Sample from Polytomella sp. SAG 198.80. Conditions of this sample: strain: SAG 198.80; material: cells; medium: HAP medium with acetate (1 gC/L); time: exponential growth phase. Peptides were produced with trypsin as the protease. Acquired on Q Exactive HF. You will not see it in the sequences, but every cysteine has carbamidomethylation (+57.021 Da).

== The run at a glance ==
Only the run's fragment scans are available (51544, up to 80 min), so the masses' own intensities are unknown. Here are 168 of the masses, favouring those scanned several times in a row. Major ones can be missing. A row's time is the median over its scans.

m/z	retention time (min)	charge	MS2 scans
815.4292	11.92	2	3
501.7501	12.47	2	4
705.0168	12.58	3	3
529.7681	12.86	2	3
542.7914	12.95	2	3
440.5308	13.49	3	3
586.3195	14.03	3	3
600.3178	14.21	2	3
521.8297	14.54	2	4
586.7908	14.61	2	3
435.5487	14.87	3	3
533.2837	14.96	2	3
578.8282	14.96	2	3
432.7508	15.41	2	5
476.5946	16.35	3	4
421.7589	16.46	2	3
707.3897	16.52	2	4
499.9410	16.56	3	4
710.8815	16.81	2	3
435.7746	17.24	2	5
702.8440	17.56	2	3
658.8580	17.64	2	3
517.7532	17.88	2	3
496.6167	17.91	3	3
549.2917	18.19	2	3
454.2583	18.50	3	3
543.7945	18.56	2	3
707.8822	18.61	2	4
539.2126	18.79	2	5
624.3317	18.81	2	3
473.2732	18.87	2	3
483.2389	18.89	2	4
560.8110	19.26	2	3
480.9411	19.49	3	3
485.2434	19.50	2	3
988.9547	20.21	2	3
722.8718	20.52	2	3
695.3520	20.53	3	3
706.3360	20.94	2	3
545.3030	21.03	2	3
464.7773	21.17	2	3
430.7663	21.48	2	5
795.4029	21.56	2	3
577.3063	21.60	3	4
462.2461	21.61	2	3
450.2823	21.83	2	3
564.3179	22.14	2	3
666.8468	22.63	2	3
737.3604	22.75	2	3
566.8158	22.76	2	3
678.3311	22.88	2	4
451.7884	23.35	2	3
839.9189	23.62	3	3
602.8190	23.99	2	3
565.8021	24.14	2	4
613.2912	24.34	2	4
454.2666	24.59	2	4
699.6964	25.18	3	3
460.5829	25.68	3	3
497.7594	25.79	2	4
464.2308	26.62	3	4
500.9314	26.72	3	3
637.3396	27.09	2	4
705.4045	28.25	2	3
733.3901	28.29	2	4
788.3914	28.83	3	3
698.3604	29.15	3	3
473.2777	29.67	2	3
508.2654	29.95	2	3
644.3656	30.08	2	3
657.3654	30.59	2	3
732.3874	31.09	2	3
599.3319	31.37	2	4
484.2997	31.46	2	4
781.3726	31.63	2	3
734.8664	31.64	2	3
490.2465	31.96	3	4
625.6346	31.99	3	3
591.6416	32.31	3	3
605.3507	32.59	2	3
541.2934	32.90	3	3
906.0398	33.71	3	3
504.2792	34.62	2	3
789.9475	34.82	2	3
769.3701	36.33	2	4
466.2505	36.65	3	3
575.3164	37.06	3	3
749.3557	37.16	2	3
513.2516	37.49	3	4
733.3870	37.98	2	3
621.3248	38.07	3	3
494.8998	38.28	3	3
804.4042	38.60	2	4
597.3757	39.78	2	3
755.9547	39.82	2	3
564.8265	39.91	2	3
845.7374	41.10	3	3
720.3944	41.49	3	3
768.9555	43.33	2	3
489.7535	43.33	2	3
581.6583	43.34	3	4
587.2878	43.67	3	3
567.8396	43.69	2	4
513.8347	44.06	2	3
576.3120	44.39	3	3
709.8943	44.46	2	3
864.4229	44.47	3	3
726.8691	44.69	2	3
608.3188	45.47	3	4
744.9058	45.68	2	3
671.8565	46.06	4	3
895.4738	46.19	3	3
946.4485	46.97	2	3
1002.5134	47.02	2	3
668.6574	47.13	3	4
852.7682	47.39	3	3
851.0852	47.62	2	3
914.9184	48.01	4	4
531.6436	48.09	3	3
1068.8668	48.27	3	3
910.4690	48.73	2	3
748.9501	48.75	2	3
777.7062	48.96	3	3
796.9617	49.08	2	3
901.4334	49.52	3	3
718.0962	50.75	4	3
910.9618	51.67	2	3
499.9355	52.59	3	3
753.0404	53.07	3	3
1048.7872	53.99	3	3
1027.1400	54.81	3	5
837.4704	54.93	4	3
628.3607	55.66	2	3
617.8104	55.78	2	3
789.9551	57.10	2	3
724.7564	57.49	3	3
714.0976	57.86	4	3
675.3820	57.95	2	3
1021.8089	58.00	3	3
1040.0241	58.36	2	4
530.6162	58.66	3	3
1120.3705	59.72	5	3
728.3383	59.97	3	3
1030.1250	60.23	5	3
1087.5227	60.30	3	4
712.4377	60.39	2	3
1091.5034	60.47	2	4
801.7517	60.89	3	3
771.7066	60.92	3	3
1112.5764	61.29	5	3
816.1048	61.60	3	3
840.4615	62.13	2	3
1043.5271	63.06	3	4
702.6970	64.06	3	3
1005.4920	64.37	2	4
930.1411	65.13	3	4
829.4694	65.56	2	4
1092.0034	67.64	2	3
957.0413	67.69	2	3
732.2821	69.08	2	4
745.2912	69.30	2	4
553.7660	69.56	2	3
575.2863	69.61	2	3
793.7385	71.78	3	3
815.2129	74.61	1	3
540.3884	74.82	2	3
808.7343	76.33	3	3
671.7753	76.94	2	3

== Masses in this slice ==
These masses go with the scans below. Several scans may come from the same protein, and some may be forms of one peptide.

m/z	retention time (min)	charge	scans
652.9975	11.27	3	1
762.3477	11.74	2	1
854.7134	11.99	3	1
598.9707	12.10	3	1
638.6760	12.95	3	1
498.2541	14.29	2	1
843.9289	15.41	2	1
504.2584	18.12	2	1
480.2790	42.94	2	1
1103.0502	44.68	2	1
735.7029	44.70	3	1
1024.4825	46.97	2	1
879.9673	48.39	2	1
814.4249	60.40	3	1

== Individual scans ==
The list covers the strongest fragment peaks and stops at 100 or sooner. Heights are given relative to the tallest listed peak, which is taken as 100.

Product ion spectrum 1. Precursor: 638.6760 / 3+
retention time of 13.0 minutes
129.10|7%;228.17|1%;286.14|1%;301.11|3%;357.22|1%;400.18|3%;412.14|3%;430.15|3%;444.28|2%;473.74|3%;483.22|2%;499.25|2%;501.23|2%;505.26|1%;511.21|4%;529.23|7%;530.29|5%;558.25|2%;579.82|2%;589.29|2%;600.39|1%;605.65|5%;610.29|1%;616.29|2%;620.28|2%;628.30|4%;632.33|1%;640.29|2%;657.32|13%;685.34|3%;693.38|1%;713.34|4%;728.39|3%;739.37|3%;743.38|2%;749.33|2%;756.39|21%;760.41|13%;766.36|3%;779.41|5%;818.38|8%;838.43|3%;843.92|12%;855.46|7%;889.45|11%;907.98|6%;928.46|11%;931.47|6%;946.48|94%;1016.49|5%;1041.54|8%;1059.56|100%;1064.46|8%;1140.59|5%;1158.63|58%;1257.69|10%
Matched peaks:
m/z 129.10: y1-H2O
m/z 228.17: b2
m/z 301.11: internal-GDQ
m/z 357.22: b3
m/z 400.18: internal-GDQV
m/z 444.28: y4
m/z 473.74: y8 2+
m/z 530.29: y9 2+
m/z 579.82: y10 2+
m/z 600.39: y5
m/z 605.65: y16 3+
m/z 640.29: b6-NH3
m/z 657.32: b6
m/z 693.38: y12 2+
m/z 728.39: a7
m/z 739.37: b7-NH3
m/z 743.38: y6-NH3
m/z 756.39: b7
m/z 760.41: y6
m/z 779.41: y14 2+
m/z 838.43: b8-NH3
m/z 843.92: y15 2+
m/z 855.46: b8
m/z 889.45: y7
m/z 907.98: y16 2+
m/z 928.46: y8-H2O
m/z 946.48: y8
m/z 1041.54: y9-H2O
m/z 1059.56: y9
m/z 1158.63: y10
m/z 1257.69: y11
Interpretation: VKEGDQVVIGECRPLSK (prob. 99%)
From: Small ribosomal subunit protein uS17 N-terminal domain-containing protein (PPAR00522_LOCUS7061, A0A7S0UW42, Polytomella parva)

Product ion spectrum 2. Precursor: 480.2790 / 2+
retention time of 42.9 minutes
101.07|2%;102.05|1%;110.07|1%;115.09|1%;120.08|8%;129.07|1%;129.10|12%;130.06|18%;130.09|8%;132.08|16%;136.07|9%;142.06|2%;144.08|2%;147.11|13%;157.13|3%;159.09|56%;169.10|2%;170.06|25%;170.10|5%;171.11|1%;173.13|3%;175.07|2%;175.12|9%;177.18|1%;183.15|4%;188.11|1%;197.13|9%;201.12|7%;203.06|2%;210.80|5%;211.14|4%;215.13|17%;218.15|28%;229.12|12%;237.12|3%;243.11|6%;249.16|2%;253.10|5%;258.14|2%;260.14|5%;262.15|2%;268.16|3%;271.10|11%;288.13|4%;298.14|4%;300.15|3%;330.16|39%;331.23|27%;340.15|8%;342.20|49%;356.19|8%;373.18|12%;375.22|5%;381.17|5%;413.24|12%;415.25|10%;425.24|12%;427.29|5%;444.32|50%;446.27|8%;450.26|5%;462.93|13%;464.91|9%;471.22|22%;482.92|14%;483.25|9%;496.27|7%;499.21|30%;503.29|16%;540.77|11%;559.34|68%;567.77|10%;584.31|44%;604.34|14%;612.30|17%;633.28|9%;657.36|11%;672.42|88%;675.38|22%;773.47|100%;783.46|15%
Matched peaks:
m/z 129.10: y1-H2O
m/z 130.09: y1-NH3
m/z 147.11: y1
m/z 159.09: Imm-W
m/z 201.12: y2-NH3
m/z 218.15: y2
m/z 229.12: internal-ID
m/z 260.14: a2
m/z 288.13: b2
m/z 330.16: internal-TID
m/z 331.23: y3
m/z 342.20: internal-IDL
m/z 413.24: internal-DLLA
m/z 427.29: y4-NH3
m/z 444.32: y4
m/z 559.34: y5
m/z 672.42: y6
m/z 773.47: y7
Interpretation: WTIDLLAK (prob. 99%)
From: Uncharacterized protein (PPAR00522_LOCUS15349, A0A7S0VA47, Polytomella parva)

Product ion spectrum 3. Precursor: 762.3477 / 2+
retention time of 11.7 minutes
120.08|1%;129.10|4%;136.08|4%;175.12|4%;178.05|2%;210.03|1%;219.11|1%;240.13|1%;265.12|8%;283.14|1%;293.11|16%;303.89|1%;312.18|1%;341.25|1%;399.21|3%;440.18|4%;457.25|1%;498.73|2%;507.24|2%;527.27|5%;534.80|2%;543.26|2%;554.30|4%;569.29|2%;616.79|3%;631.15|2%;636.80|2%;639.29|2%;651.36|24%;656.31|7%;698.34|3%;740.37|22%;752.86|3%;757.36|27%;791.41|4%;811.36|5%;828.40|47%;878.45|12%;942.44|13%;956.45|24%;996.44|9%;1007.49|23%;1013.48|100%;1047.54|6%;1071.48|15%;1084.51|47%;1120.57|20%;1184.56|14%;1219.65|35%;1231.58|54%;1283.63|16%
Matched peaks:
m/z 120.08: Imm-F
m/z 136.08: Imm-Y
m/z 175.12: y1
m/z 219.11: internal-FA
m/z 265.12: a2
m/z 293.11: b2
m/z 312.18: y2
m/z 399.21: y3
m/z 440.18: b3
m/z 498.73: y9-NH3 2+
m/z 507.24: y9 2+
m/z 527.27: y4
m/z 639.29: y5-NH3
m/z 656.31: y5
m/z 757.36: y6
m/z 811.36: y7-NH3
m/z 828.40: y7
m/z 956.45: y8
m/z 996.44: y9-NH3
m/z 1013.48: y9
m/z 1084.51: y10
m/z 1231.58: y11
Interpretation: YEFAGQATEQSHR (prob. 99%)
From: Uncharacterized protein (PPAR00522_LOCUS15349, A0A7S0VA47, Polytomella parva)

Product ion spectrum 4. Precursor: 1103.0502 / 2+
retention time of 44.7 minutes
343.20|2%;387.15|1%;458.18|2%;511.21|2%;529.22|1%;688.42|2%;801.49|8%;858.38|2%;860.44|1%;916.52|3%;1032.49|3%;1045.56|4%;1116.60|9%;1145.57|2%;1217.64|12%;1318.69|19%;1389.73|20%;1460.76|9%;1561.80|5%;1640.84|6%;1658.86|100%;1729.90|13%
Matched peaks:
m/z 343.20: y3
m/z 387.15: b4-H2O
m/z 458.18: b5-H2O
m/z 529.22: b6-H2O
m/z 801.49: y7
m/z 916.52: y8
m/z 1045.56: y9
m/z 1116.60: y10
m/z 1217.64: y11
m/z 1318.69: y12
m/z 1389.73: y13
m/z 1460.76: y14
m/z 1561.80: y15
m/z 1640.84: y16-H2O
m/z 1658.86: y16
m/z 1729.90: y17
Interpretation: DTSTAAPTAATTAEDIFVVAPR (prob. 99%)
From: Uncharacterized protein (PPAR00522_LOCUS15349, A0A7S0VA47, Polytomella parva)

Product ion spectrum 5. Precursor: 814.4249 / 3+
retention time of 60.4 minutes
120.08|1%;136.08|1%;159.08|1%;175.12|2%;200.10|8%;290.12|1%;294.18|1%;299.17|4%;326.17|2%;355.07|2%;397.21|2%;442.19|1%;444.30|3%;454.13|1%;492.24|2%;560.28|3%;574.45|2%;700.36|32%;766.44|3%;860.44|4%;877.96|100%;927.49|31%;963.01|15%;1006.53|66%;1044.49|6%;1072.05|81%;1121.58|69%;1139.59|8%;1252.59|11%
Matched peaks:
m/z 175.12: y1
m/z 200.10: b2
m/z 290.12: internal-MSA
m/z 299.17: b3
m/z 326.17: internal-VPE
m/z 397.21: internal-AVPE
m/z 444.30: y3
m/z 877.96: y16 2+
m/z 927.49: y17 2+
m/z 963.01: y18 2+
m/z 1006.53: y19 2+
m/z 1044.49: y9-NH3
m/z 1072.05: y20 2+
m/z 1121.58: y21 2+
Interpretation: AQVMSAVPEVAIALNAMGEDLRR (prob. 90%)
From: Uncharacterized protein (PPAR00522_LOCUS15349, A0A7S0VA47, Polytomella parva)

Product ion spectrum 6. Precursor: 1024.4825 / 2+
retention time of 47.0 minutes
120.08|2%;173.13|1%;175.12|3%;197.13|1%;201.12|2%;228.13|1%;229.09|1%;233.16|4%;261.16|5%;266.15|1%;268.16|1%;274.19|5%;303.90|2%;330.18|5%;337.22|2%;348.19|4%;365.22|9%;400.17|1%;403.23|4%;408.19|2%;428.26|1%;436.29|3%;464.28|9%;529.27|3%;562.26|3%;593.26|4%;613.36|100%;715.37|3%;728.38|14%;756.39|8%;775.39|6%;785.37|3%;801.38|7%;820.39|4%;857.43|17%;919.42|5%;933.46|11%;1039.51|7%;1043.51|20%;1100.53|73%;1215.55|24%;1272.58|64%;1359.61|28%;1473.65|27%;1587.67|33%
Matched peaks:
m/z 120.08: Imm-F
m/z 173.13: internal-LS-CO
m/z 175.12: y1
m/z 201.12: internal-LS
m/z 228.13: internal-LN
m/z 229.09: internal-NN
m/z 233.16: a2
m/z 261.16: b2
m/z 274.19: y2
m/z 330.18: b3-H2O
m/z 348.19: b3
m/z 403.23: y3
m/z 613.36: y5
m/z 728.38: y6
m/z 857.43: y7
m/z 1043.51: y8
m/z 1100.53: y9
m/z 1215.55: y10
m/z 1272.58: y11
m/z 1359.61: y12
m/z 1473.65: y13
Interpretation: FLSLNNSGN(deam)GWEDPIEVR (prob. 99%)
From: Uncharacterized protein (PPAR00522_LOCUS15349, A0A7S0VA47, Polytomella parva)

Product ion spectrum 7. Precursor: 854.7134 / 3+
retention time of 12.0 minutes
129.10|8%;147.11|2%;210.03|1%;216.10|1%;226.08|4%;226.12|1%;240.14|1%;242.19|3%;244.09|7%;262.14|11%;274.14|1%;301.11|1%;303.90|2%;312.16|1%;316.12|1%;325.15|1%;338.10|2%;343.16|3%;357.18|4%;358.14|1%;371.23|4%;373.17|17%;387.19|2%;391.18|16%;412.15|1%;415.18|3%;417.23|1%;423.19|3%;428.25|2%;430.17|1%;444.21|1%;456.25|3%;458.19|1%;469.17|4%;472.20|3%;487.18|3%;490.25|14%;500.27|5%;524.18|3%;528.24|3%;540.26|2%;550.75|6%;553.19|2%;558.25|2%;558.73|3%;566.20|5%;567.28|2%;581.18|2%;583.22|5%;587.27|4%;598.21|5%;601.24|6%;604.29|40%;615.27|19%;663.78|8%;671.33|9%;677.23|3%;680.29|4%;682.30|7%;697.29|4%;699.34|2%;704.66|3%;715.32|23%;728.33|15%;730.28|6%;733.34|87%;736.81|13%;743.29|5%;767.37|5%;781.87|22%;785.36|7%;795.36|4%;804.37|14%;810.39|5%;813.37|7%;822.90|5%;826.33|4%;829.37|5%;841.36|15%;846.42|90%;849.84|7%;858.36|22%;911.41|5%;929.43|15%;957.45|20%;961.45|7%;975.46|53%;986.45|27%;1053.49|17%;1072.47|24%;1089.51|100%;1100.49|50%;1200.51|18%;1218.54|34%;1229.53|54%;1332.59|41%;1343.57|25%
Matched peaks:
m/z 129.10: y1-H2O
m/z 147.11: y1
m/z 216.10: internal-NE-CO
m/z 226.08: internal-NE-H2O
m/z 242.19: b2
m/z 244.09: internal-NE
m/z 262.14: y2
m/z 301.11: internal-GNE
m/z 325.15: internal-ENV-H2O
m/z 343.16: internal-ENV
m/z 357.18: internal-NEI
m/z 358.14: internal-NEN
m/z 371.23: b3
m/z 373.17: y3-H2O
m/z 387.19: internal-KEE
m/z 391.18: y3
m/z 444.21: internal-KEEG
m/z 456.25: internal-IENV
m/z 458.19: internal-NVED
m/z 472.20: internal-ENVE
m/z 487.18: internal-NENE
m/z 490.25: y4
m/z 500.27: b4
m/z 540.26: b5-NH3
m/z 550.75: b13 2+
m/z 587.27: y5-NH3
m/z 604.29: y5
m/z 615.27: b14 2+
m/z 663.78: b15-NH3 2+
m/z 671.33: b7
m/z 715.32: y6-H2O
m/z 733.34: y6
m/z 736.81: b16 2+
m/z 767.37: b9-H2O
m/z 846.42: y7
m/z 849.84: b18-NH3 2+
m/z 858.36: b18 2+
m/z 911.41: b11-H2O
m/z 929.43: b11
m/z 957.45: y8-H2O
m/z 975.46: y8
m/z 986.45: b12
m/z 1072.47: y9-NH3
m/z 1089.51: y9
m/z 1100.49: b13
m/z 1218.54: y10
m/z 1229.53: b14
m/z 1332.59: y11
m/z 1343.57: b15
Interpretation: LKEEGGGGGGSGNENENEIENVEDK via the M+1 peak (prob. 98%)
From: Uncharacterized protein (PPAR00522_LOCUS15349, A0A7S0VA47, Polytomella parva)

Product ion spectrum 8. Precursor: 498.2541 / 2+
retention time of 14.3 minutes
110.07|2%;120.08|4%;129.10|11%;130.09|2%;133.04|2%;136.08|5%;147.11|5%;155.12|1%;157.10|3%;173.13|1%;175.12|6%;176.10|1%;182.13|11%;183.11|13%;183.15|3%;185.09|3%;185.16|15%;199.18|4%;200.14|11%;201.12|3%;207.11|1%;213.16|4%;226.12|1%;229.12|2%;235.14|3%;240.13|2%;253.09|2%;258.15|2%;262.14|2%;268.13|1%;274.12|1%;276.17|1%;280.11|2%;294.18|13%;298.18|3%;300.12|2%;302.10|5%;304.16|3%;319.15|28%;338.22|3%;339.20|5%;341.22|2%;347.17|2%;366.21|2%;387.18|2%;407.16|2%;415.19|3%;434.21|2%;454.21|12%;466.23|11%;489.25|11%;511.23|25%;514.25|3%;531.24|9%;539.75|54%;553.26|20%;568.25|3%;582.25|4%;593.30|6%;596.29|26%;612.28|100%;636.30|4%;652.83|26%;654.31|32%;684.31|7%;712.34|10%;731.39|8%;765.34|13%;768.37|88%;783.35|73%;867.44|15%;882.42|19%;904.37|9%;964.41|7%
Matched peaks:
m/z 120.08: Imm-F
m/z 129.10: y1-H2O
m/z 130.09: y1-NH3
m/z 133.04: Imm-C(cam)
m/z 147.11: y1
m/z 200.14: a2
m/z 240.13: internal-GVT-H2O
m/z 258.15: internal-GVT
m/z 268.13: b3-NH3
m/z 294.18: y2
m/z 347.17: y6-H2O 2+
m/z 366.21: b4-H2O
m/z 454.21: y3
m/z 489.25: precursor-H2O 2+
m/z 511.23: y4
m/z 612.28: y5
m/z 684.31: b7-H2O
m/z 768.37: y7
m/z 867.44: y8
Interpretation: QVGVTGCFK (prob. 99%)
From: Small ribosomal subunit protein uS17 N-terminal domain-containing protein (PPAR00522_LOCUS7061, A0A7S0UW42, Polytomella parva)

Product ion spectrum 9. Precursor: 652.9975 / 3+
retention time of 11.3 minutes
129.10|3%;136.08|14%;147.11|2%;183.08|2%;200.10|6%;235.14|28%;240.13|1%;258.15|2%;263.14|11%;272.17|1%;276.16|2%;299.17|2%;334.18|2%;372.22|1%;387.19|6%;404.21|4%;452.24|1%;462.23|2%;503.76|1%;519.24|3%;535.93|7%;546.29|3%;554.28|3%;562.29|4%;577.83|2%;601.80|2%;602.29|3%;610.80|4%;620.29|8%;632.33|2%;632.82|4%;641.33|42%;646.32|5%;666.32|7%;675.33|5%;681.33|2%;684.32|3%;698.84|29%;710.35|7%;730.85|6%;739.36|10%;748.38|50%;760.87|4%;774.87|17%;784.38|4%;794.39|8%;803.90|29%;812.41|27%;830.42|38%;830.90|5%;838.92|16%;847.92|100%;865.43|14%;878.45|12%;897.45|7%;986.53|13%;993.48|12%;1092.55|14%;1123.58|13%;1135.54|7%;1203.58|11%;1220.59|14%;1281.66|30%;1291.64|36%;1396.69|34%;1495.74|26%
Matched peaks:
m/z 129.10: y1-H2O
m/z 136.08: Imm-Y
m/z 147.11: y1
m/z 200.10: internal-AQ
m/z 235.14: a2
m/z 258.15: y2-H2O
m/z 263.14: b2
m/z 276.16: y2
m/z 299.17: internal-VAQ
m/z 334.18: b3
m/z 387.19: y3-NH3
m/z 404.21: y3
m/z 452.24: internal-GTHR
m/z 462.23: b4
m/z 519.24: y4
m/z 562.29: y9 2+
m/z 620.29: y5
m/z 632.33: y11-H2O 2+
m/z 632.82: y11-NH3 2+
m/z 641.33: y11 2+
m/z 684.32: internal-PLTDQE
m/z 698.84: y12 2+
m/z 739.36: y13-H2O 2+
m/z 748.38: y13 2+
m/z 803.90: y14-NH3 2+
m/z 812.41: y14 2+
m/z 830.42: y7
m/z 838.92: y15-H2O 2+
m/z 847.92: y15 2+
m/z 897.45: y16 2+
m/z 986.53: y8
m/z 1123.58: y9
m/z 1281.66: y11
m/z 1396.69: y12
m/z 1495.74: y13
Interpretation: YVAQVDGTHRPLTDQEK (prob. 99%)
From: Uncharacterized protein (PPAR00522_LOCUS15349, A0A7S0VA47, Polytomella parva)

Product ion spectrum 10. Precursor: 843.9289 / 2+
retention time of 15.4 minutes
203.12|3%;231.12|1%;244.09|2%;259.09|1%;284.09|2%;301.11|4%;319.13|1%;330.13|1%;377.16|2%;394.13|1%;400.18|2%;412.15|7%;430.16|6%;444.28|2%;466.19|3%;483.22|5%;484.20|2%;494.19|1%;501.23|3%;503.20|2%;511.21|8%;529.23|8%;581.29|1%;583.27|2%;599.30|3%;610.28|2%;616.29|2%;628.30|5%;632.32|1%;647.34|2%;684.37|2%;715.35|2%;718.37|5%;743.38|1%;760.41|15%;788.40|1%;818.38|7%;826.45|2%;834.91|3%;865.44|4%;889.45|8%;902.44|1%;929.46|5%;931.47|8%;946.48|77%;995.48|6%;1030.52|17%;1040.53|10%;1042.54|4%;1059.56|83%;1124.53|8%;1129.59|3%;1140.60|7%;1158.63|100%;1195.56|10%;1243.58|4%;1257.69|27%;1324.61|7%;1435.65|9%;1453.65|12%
Compared with scan 1, this peptide measures about 227.16 Da lighter. Shared peaks include scan 1's y4, y6, y7, y8, y9, y10 and y11. Shifted by that mass: that scan's b6 to 430.16 (b4 here), b7 to 529.23 (b5 here), b8 to 628.30 (b6 here).
Matched peaks:
m/z 244.09: internal-DQ
m/z 284.09: b3-H2O
m/z 301.11: internal-GDQ
m/z 400.18: internal-GDQV
m/z 412.15: b4-H2O
m/z 430.16: b4
m/z 444.28: y4
m/z 501.23: a5
m/z 503.20: internal-GECR
m/z 511.21: b5-H2O
m/z 529.23: b5
m/z 610.28: b6-H2O
m/z 628.30: b6
m/z 684.37: y12-H2O 2+
m/z 760.41: y6
m/z 834.91: precursor-H2O 2+
m/z 889.45: y7
m/z 929.46: y8-NH3
m/z 946.48: y8
m/z 1042.54: y9-NH3
m/z 1059.56: y9
m/z 1158.63: y10
m/z 1243.58: b11
m/z 1257.69: y11
Interpretation: EGDQVVIGECRPLSK (prob. 99%)
From: Small ribosomal subunit protein uS17 N-terminal domain-containing protein (PPAR00522_LOCUS7061, A0A7S0UW42, Polytomella parva)

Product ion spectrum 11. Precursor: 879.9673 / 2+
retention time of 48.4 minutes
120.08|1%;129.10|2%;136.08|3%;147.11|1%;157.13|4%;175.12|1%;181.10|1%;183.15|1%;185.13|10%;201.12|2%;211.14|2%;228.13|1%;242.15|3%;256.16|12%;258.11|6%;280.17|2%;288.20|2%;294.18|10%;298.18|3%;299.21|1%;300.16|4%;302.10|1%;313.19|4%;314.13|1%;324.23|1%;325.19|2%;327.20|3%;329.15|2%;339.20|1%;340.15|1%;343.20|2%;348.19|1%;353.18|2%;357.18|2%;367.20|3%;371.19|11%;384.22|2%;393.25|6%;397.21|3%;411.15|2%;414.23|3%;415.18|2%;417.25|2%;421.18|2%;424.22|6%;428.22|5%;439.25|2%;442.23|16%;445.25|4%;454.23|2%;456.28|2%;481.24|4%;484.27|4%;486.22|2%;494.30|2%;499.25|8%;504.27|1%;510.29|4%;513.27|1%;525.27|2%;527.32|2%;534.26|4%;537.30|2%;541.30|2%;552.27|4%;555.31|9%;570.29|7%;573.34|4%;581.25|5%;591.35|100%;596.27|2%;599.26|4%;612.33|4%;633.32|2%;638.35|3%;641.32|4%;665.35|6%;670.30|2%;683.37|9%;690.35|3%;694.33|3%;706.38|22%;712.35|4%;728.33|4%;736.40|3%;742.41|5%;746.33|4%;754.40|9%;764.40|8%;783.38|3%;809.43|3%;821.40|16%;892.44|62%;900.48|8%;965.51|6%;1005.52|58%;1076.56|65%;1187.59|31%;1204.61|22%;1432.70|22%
Matched peaks:
m/z 120.08: Imm-F
m/z 129.10: y1-H2O
m/z 147.11: y1
m/z 157.13: a2
m/z 185.13: b2
m/z 201.12: internal-TV
m/z 242.15: internal-LQ
m/z 256.16: b3
m/z 258.11: internal-AAD
m/z 280.17: internal-PTV-H2O
m/z 294.18: y2
m/z 298.18: internal-PTV
m/z 299.21: a4
m/z 300.16: internal-ADL
m/z 302.10: internal-ADD
m/z 313.19: internal-LQA
m/z 314.13: internal-DPT
m/z 327.20: b4
m/z 348.19: internal-TVF
m/z 357.18: internal-DLQ
m/z 371.19: internal-LAAD
m/z 384.22: internal-QAIA
m/z 393.25: y3
m/z 414.23: a5
m/z 415.18: internal-IADD
m/z 424.22: b5-H2O
m/z 428.22: internal-ADLQ
m/z 442.23: b5
m/z 445.25: internal-PTVF
m/z 494.30: y4
m/z 527.32: a6
m/z 537.30: b6-H2O
m/z 555.31: b6
m/z 573.34: y5-H2O
m/z 591.35: y5
m/z 683.37: b7
m/z 706.38: y6
m/z 736.40: b8-H2O
m/z 754.40: b8
m/z 821.40: y7
m/z 892.44: y8
m/z 1005.52: y9
m/z 1076.56: y10
m/z 1187.59: y11-NH3
m/z 1204.61: y11
Interpretation: ALAADLQAIADDPTVFK (prob. 99%)
From: Uncharacterized protein (PPAR00522_LOCUS15349, A0A7S0VA47, Polytomella parva)

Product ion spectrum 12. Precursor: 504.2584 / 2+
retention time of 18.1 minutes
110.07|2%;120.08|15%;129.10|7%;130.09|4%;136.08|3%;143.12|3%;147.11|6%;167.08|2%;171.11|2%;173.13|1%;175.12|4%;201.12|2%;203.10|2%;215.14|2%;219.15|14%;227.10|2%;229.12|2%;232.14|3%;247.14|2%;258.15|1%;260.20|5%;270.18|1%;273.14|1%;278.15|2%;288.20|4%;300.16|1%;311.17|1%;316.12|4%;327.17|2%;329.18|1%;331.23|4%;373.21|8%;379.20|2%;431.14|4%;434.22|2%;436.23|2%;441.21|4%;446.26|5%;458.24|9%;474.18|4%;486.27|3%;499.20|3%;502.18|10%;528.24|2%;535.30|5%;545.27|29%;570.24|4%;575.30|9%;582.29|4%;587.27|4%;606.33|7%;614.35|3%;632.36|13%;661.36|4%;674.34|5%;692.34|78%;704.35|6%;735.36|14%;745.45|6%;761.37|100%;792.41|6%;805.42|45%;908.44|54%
Matched peaks:
m/z 120.08: Imm-F
m/z 129.10: y1-H2O
m/z 130.09: y1-NH3
m/z 147.11: y1
m/z 219.15: a2
m/z 247.14: b2
m/z 260.20: y2
m/z 300.16: internal-DAL
m/z 316.12: internal-GEE
m/z 331.23: y3
m/z 431.14: internal-GEED
m/z 446.26: y4
m/z 575.30: y5
m/z 704.35: y6
m/z 761.37: y7
m/z 908.44: y8
Interpretation: VFGEEDALK (prob. 99%)
From: Uncharacterized protein (PPAR00522_LOCUS15349, A0A7S0VA47, Polytomella parva)
Probably co-isolated: GLVEAGVTMK, 2+, precursor 502.78. Ions: b2 171.11, b3 270.18, y2 278.15, y3 379.20, y5 535.30, y6 606.33

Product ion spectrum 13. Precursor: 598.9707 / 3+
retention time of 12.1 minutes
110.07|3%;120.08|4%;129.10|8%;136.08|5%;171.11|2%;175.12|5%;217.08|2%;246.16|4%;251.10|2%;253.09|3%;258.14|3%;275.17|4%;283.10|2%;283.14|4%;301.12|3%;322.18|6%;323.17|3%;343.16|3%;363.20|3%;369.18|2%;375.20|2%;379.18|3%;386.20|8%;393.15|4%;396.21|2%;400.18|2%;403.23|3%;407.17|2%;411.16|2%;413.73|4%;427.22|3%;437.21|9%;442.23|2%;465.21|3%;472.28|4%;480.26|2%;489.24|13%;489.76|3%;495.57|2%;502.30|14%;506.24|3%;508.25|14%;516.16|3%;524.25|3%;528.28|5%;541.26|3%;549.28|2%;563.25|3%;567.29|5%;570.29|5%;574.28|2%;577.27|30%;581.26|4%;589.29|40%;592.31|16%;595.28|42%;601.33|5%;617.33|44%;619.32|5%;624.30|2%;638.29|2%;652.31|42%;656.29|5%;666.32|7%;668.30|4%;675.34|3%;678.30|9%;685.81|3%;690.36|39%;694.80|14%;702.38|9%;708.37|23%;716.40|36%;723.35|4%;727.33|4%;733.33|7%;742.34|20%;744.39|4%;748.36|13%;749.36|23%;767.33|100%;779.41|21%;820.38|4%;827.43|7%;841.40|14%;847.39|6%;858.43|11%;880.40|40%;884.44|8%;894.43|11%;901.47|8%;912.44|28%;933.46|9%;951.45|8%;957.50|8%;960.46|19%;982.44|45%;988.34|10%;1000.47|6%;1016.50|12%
Matched peaks:
m/z 110.07: Imm-H
m/z 129.10: y1-H2O
m/z 258.14: y2-NH3
m/z 275.17: y2
m/z 301.12: internal-N(deam)GQ
m/z 322.18: b3
m/z 343.16: internal-QVD
m/z 386.20: y3-NH3
m/z 400.18: internal-N(deam)GQV
m/z 403.23: y3
m/z 411.16: internal-HDAS
m/z 413.73: y7-H2O 2+
m/z 437.21: b4
m/z 442.23: y8-H2O 2+
m/z 502.30: y4
m/z 508.25: b5
m/z 577.27: b6-H2O
m/z 592.31: y11-NH3 2+
m/z 595.28: b6
m/z 617.33: y5
m/z 690.36: b7-H2O
m/z 708.37: b7
m/z 716.40: y6
m/z 779.41: b8
m/z 827.43: y7-NH3
m/z 884.44: y8-NH3
m/z 894.43: b9
m/z 901.47: y8
m/z 951.45: b10
m/z 1016.50: y9
Interpretation: AIHDASIAN(deam)GQVDVQQK (prob. 99%)
From: t-SNARE coiled-coil homology domain-containing protein (PPAR00522_LOCUS442, A0A7S0UIU0, Polytomella parva)

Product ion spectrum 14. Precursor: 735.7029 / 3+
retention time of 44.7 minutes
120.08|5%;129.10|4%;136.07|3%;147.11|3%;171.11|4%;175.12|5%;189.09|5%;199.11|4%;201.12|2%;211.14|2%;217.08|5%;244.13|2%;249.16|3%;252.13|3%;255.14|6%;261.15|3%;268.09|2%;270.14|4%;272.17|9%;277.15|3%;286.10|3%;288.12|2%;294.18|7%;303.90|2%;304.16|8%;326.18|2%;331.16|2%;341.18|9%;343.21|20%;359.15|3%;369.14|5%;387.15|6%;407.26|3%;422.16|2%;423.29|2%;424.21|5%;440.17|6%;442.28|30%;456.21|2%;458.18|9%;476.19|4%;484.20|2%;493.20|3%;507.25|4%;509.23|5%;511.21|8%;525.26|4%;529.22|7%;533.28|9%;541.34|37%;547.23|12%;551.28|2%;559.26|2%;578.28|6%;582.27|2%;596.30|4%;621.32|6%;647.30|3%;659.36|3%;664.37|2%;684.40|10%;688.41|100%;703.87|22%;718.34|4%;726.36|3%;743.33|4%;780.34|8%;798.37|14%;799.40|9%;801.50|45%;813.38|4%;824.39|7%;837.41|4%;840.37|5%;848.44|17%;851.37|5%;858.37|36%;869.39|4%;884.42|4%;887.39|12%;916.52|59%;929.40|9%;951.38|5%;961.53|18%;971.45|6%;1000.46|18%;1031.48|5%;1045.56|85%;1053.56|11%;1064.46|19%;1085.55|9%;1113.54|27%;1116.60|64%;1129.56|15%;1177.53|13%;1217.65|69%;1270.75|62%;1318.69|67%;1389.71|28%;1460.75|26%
Same neutral mass as scan 4, at another charge and at about the same time. The peaks in common include that scan's y7, y8, y9, y10, y11, y12, y13 and y14.
Matched peaks:
m/z 120.08: Imm-F
m/z 171.11: internal-VA
m/z 175.12: y1
m/z 189.09: a2
m/z 199.11: internal-PT
m/z 217.08: b2
m/z 244.13: internal-TAA
m/z 252.13: internal-APT-H2O
m/z 255.14: y2-NH3
m/z 270.14: internal-APT
m/z 272.17: y2
m/z 286.10: b3-H2O
m/z 326.18: y3-NH3
m/z 331.16: internal-STAA
m/z 341.18: internal-TAAP
m/z 343.21: y3
m/z 387.15: b4-H2O
m/z 442.28: y4
m/z 458.18: b5-H2O
m/z 476.19: b5
m/z 529.22: b6-H2O
m/z 541.34: y5
m/z 547.23: b6
m/z 688.41: y6
m/z 798.37: b9-H2O
m/z 801.50: y7
m/z 869.39: b10-H2O
m/z 916.52: y8
m/z 1045.56: y9
m/z 1116.60: y10
m/z 1217.65: y11
m/z 1318.69: y12
m/z 1389.71: y13
m/z 1460.75: y14
Interpretation: DTSTAAPTAATTAEDIFVVAPR (prob. 99%)
From: Uncharacterized protein (PPAR00522_LOCUS15349, A0A7S0VA47, Polytomella parva)

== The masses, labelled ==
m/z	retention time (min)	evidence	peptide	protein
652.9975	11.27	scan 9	YVAQVDGTHRPLTDQEK	Uncharacterized protein (A0A7S0VA47)
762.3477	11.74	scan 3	YEFAGQATEQSHR	Uncharacterized protein (A0A7S0VA47)
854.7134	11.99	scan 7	LKEEGGGGGGSGNENENEIENVEDK via the M+1 peak	Uncharacterized protein (A0A7S0VA47)
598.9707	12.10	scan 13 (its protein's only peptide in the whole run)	AIHDASIAN(deam)GQVDVQQK	t-SNARE coiled-coil homology domain-containing protein (A0A7S0UIU0) (rests on one peptide)
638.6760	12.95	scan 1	VKEGDQVVIGECRPLSK	Small ribosomal subunit protein uS17 N-terminal domain-containing protein (A0A7S0UW42)
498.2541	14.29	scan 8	QVGVTGCFK	Small ribosomal subunit protein uS17 N-terminal domain-containing protein (A0A7S0UW42)
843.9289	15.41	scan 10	EGDQVVIGECRPLSK	Small ribosomal subunit protein uS17 N-terminal domain-containing protein (A0A7S0UW42)
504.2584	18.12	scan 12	VFGEEDALK	Uncharacterized protein (A0A7S0VA47)
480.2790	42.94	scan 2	WTIDLLAK	Uncharacterized protein (A0A7S0VA47)
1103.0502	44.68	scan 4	DTSTAAPTAATTAEDIFVVAPR	Uncharacterized protein (A0A7S0VA47)
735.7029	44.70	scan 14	DTSTAAPTAATTAEDIFVVAPR	Uncharacterized protein (A0A7S0VA47)
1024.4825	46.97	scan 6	FLSLNNSGN(deam)GWEDPIEVR	Uncharacterized protein (A0A7S0VA47)
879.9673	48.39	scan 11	ALAADLQAIADDPTVFK	Uncharacterized protein (A0A7S0VA47)
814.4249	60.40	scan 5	AQVMSAVPEVAIALNAMGEDLRR	Uncharacterized protein (A0A7S0VA47)

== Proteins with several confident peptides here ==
- Scans 1, 8 and 10: 3 peptides of Small ribosomal subunit protein uS17 N-terminal domain-containing protein (PPAR00522_LOCUS7061, A0A7S0UW42, Polytomella parva). These scans cover residues 12-20 and 117-133 of its 156 residues.
- Scans 2, 3, 4, 5, 6, 7, 9, 11, 12 and 14: 9 peptides of Uncharacterized protein (PPAR00522_LOCUS15349, A0A7S0VA47, Polytomella parva). These scans cover residues 102-114, 137-144, 191-208, 219-240, 284-292, 381-397, 408-430, 649-673 and 805-821 of its 847 residues.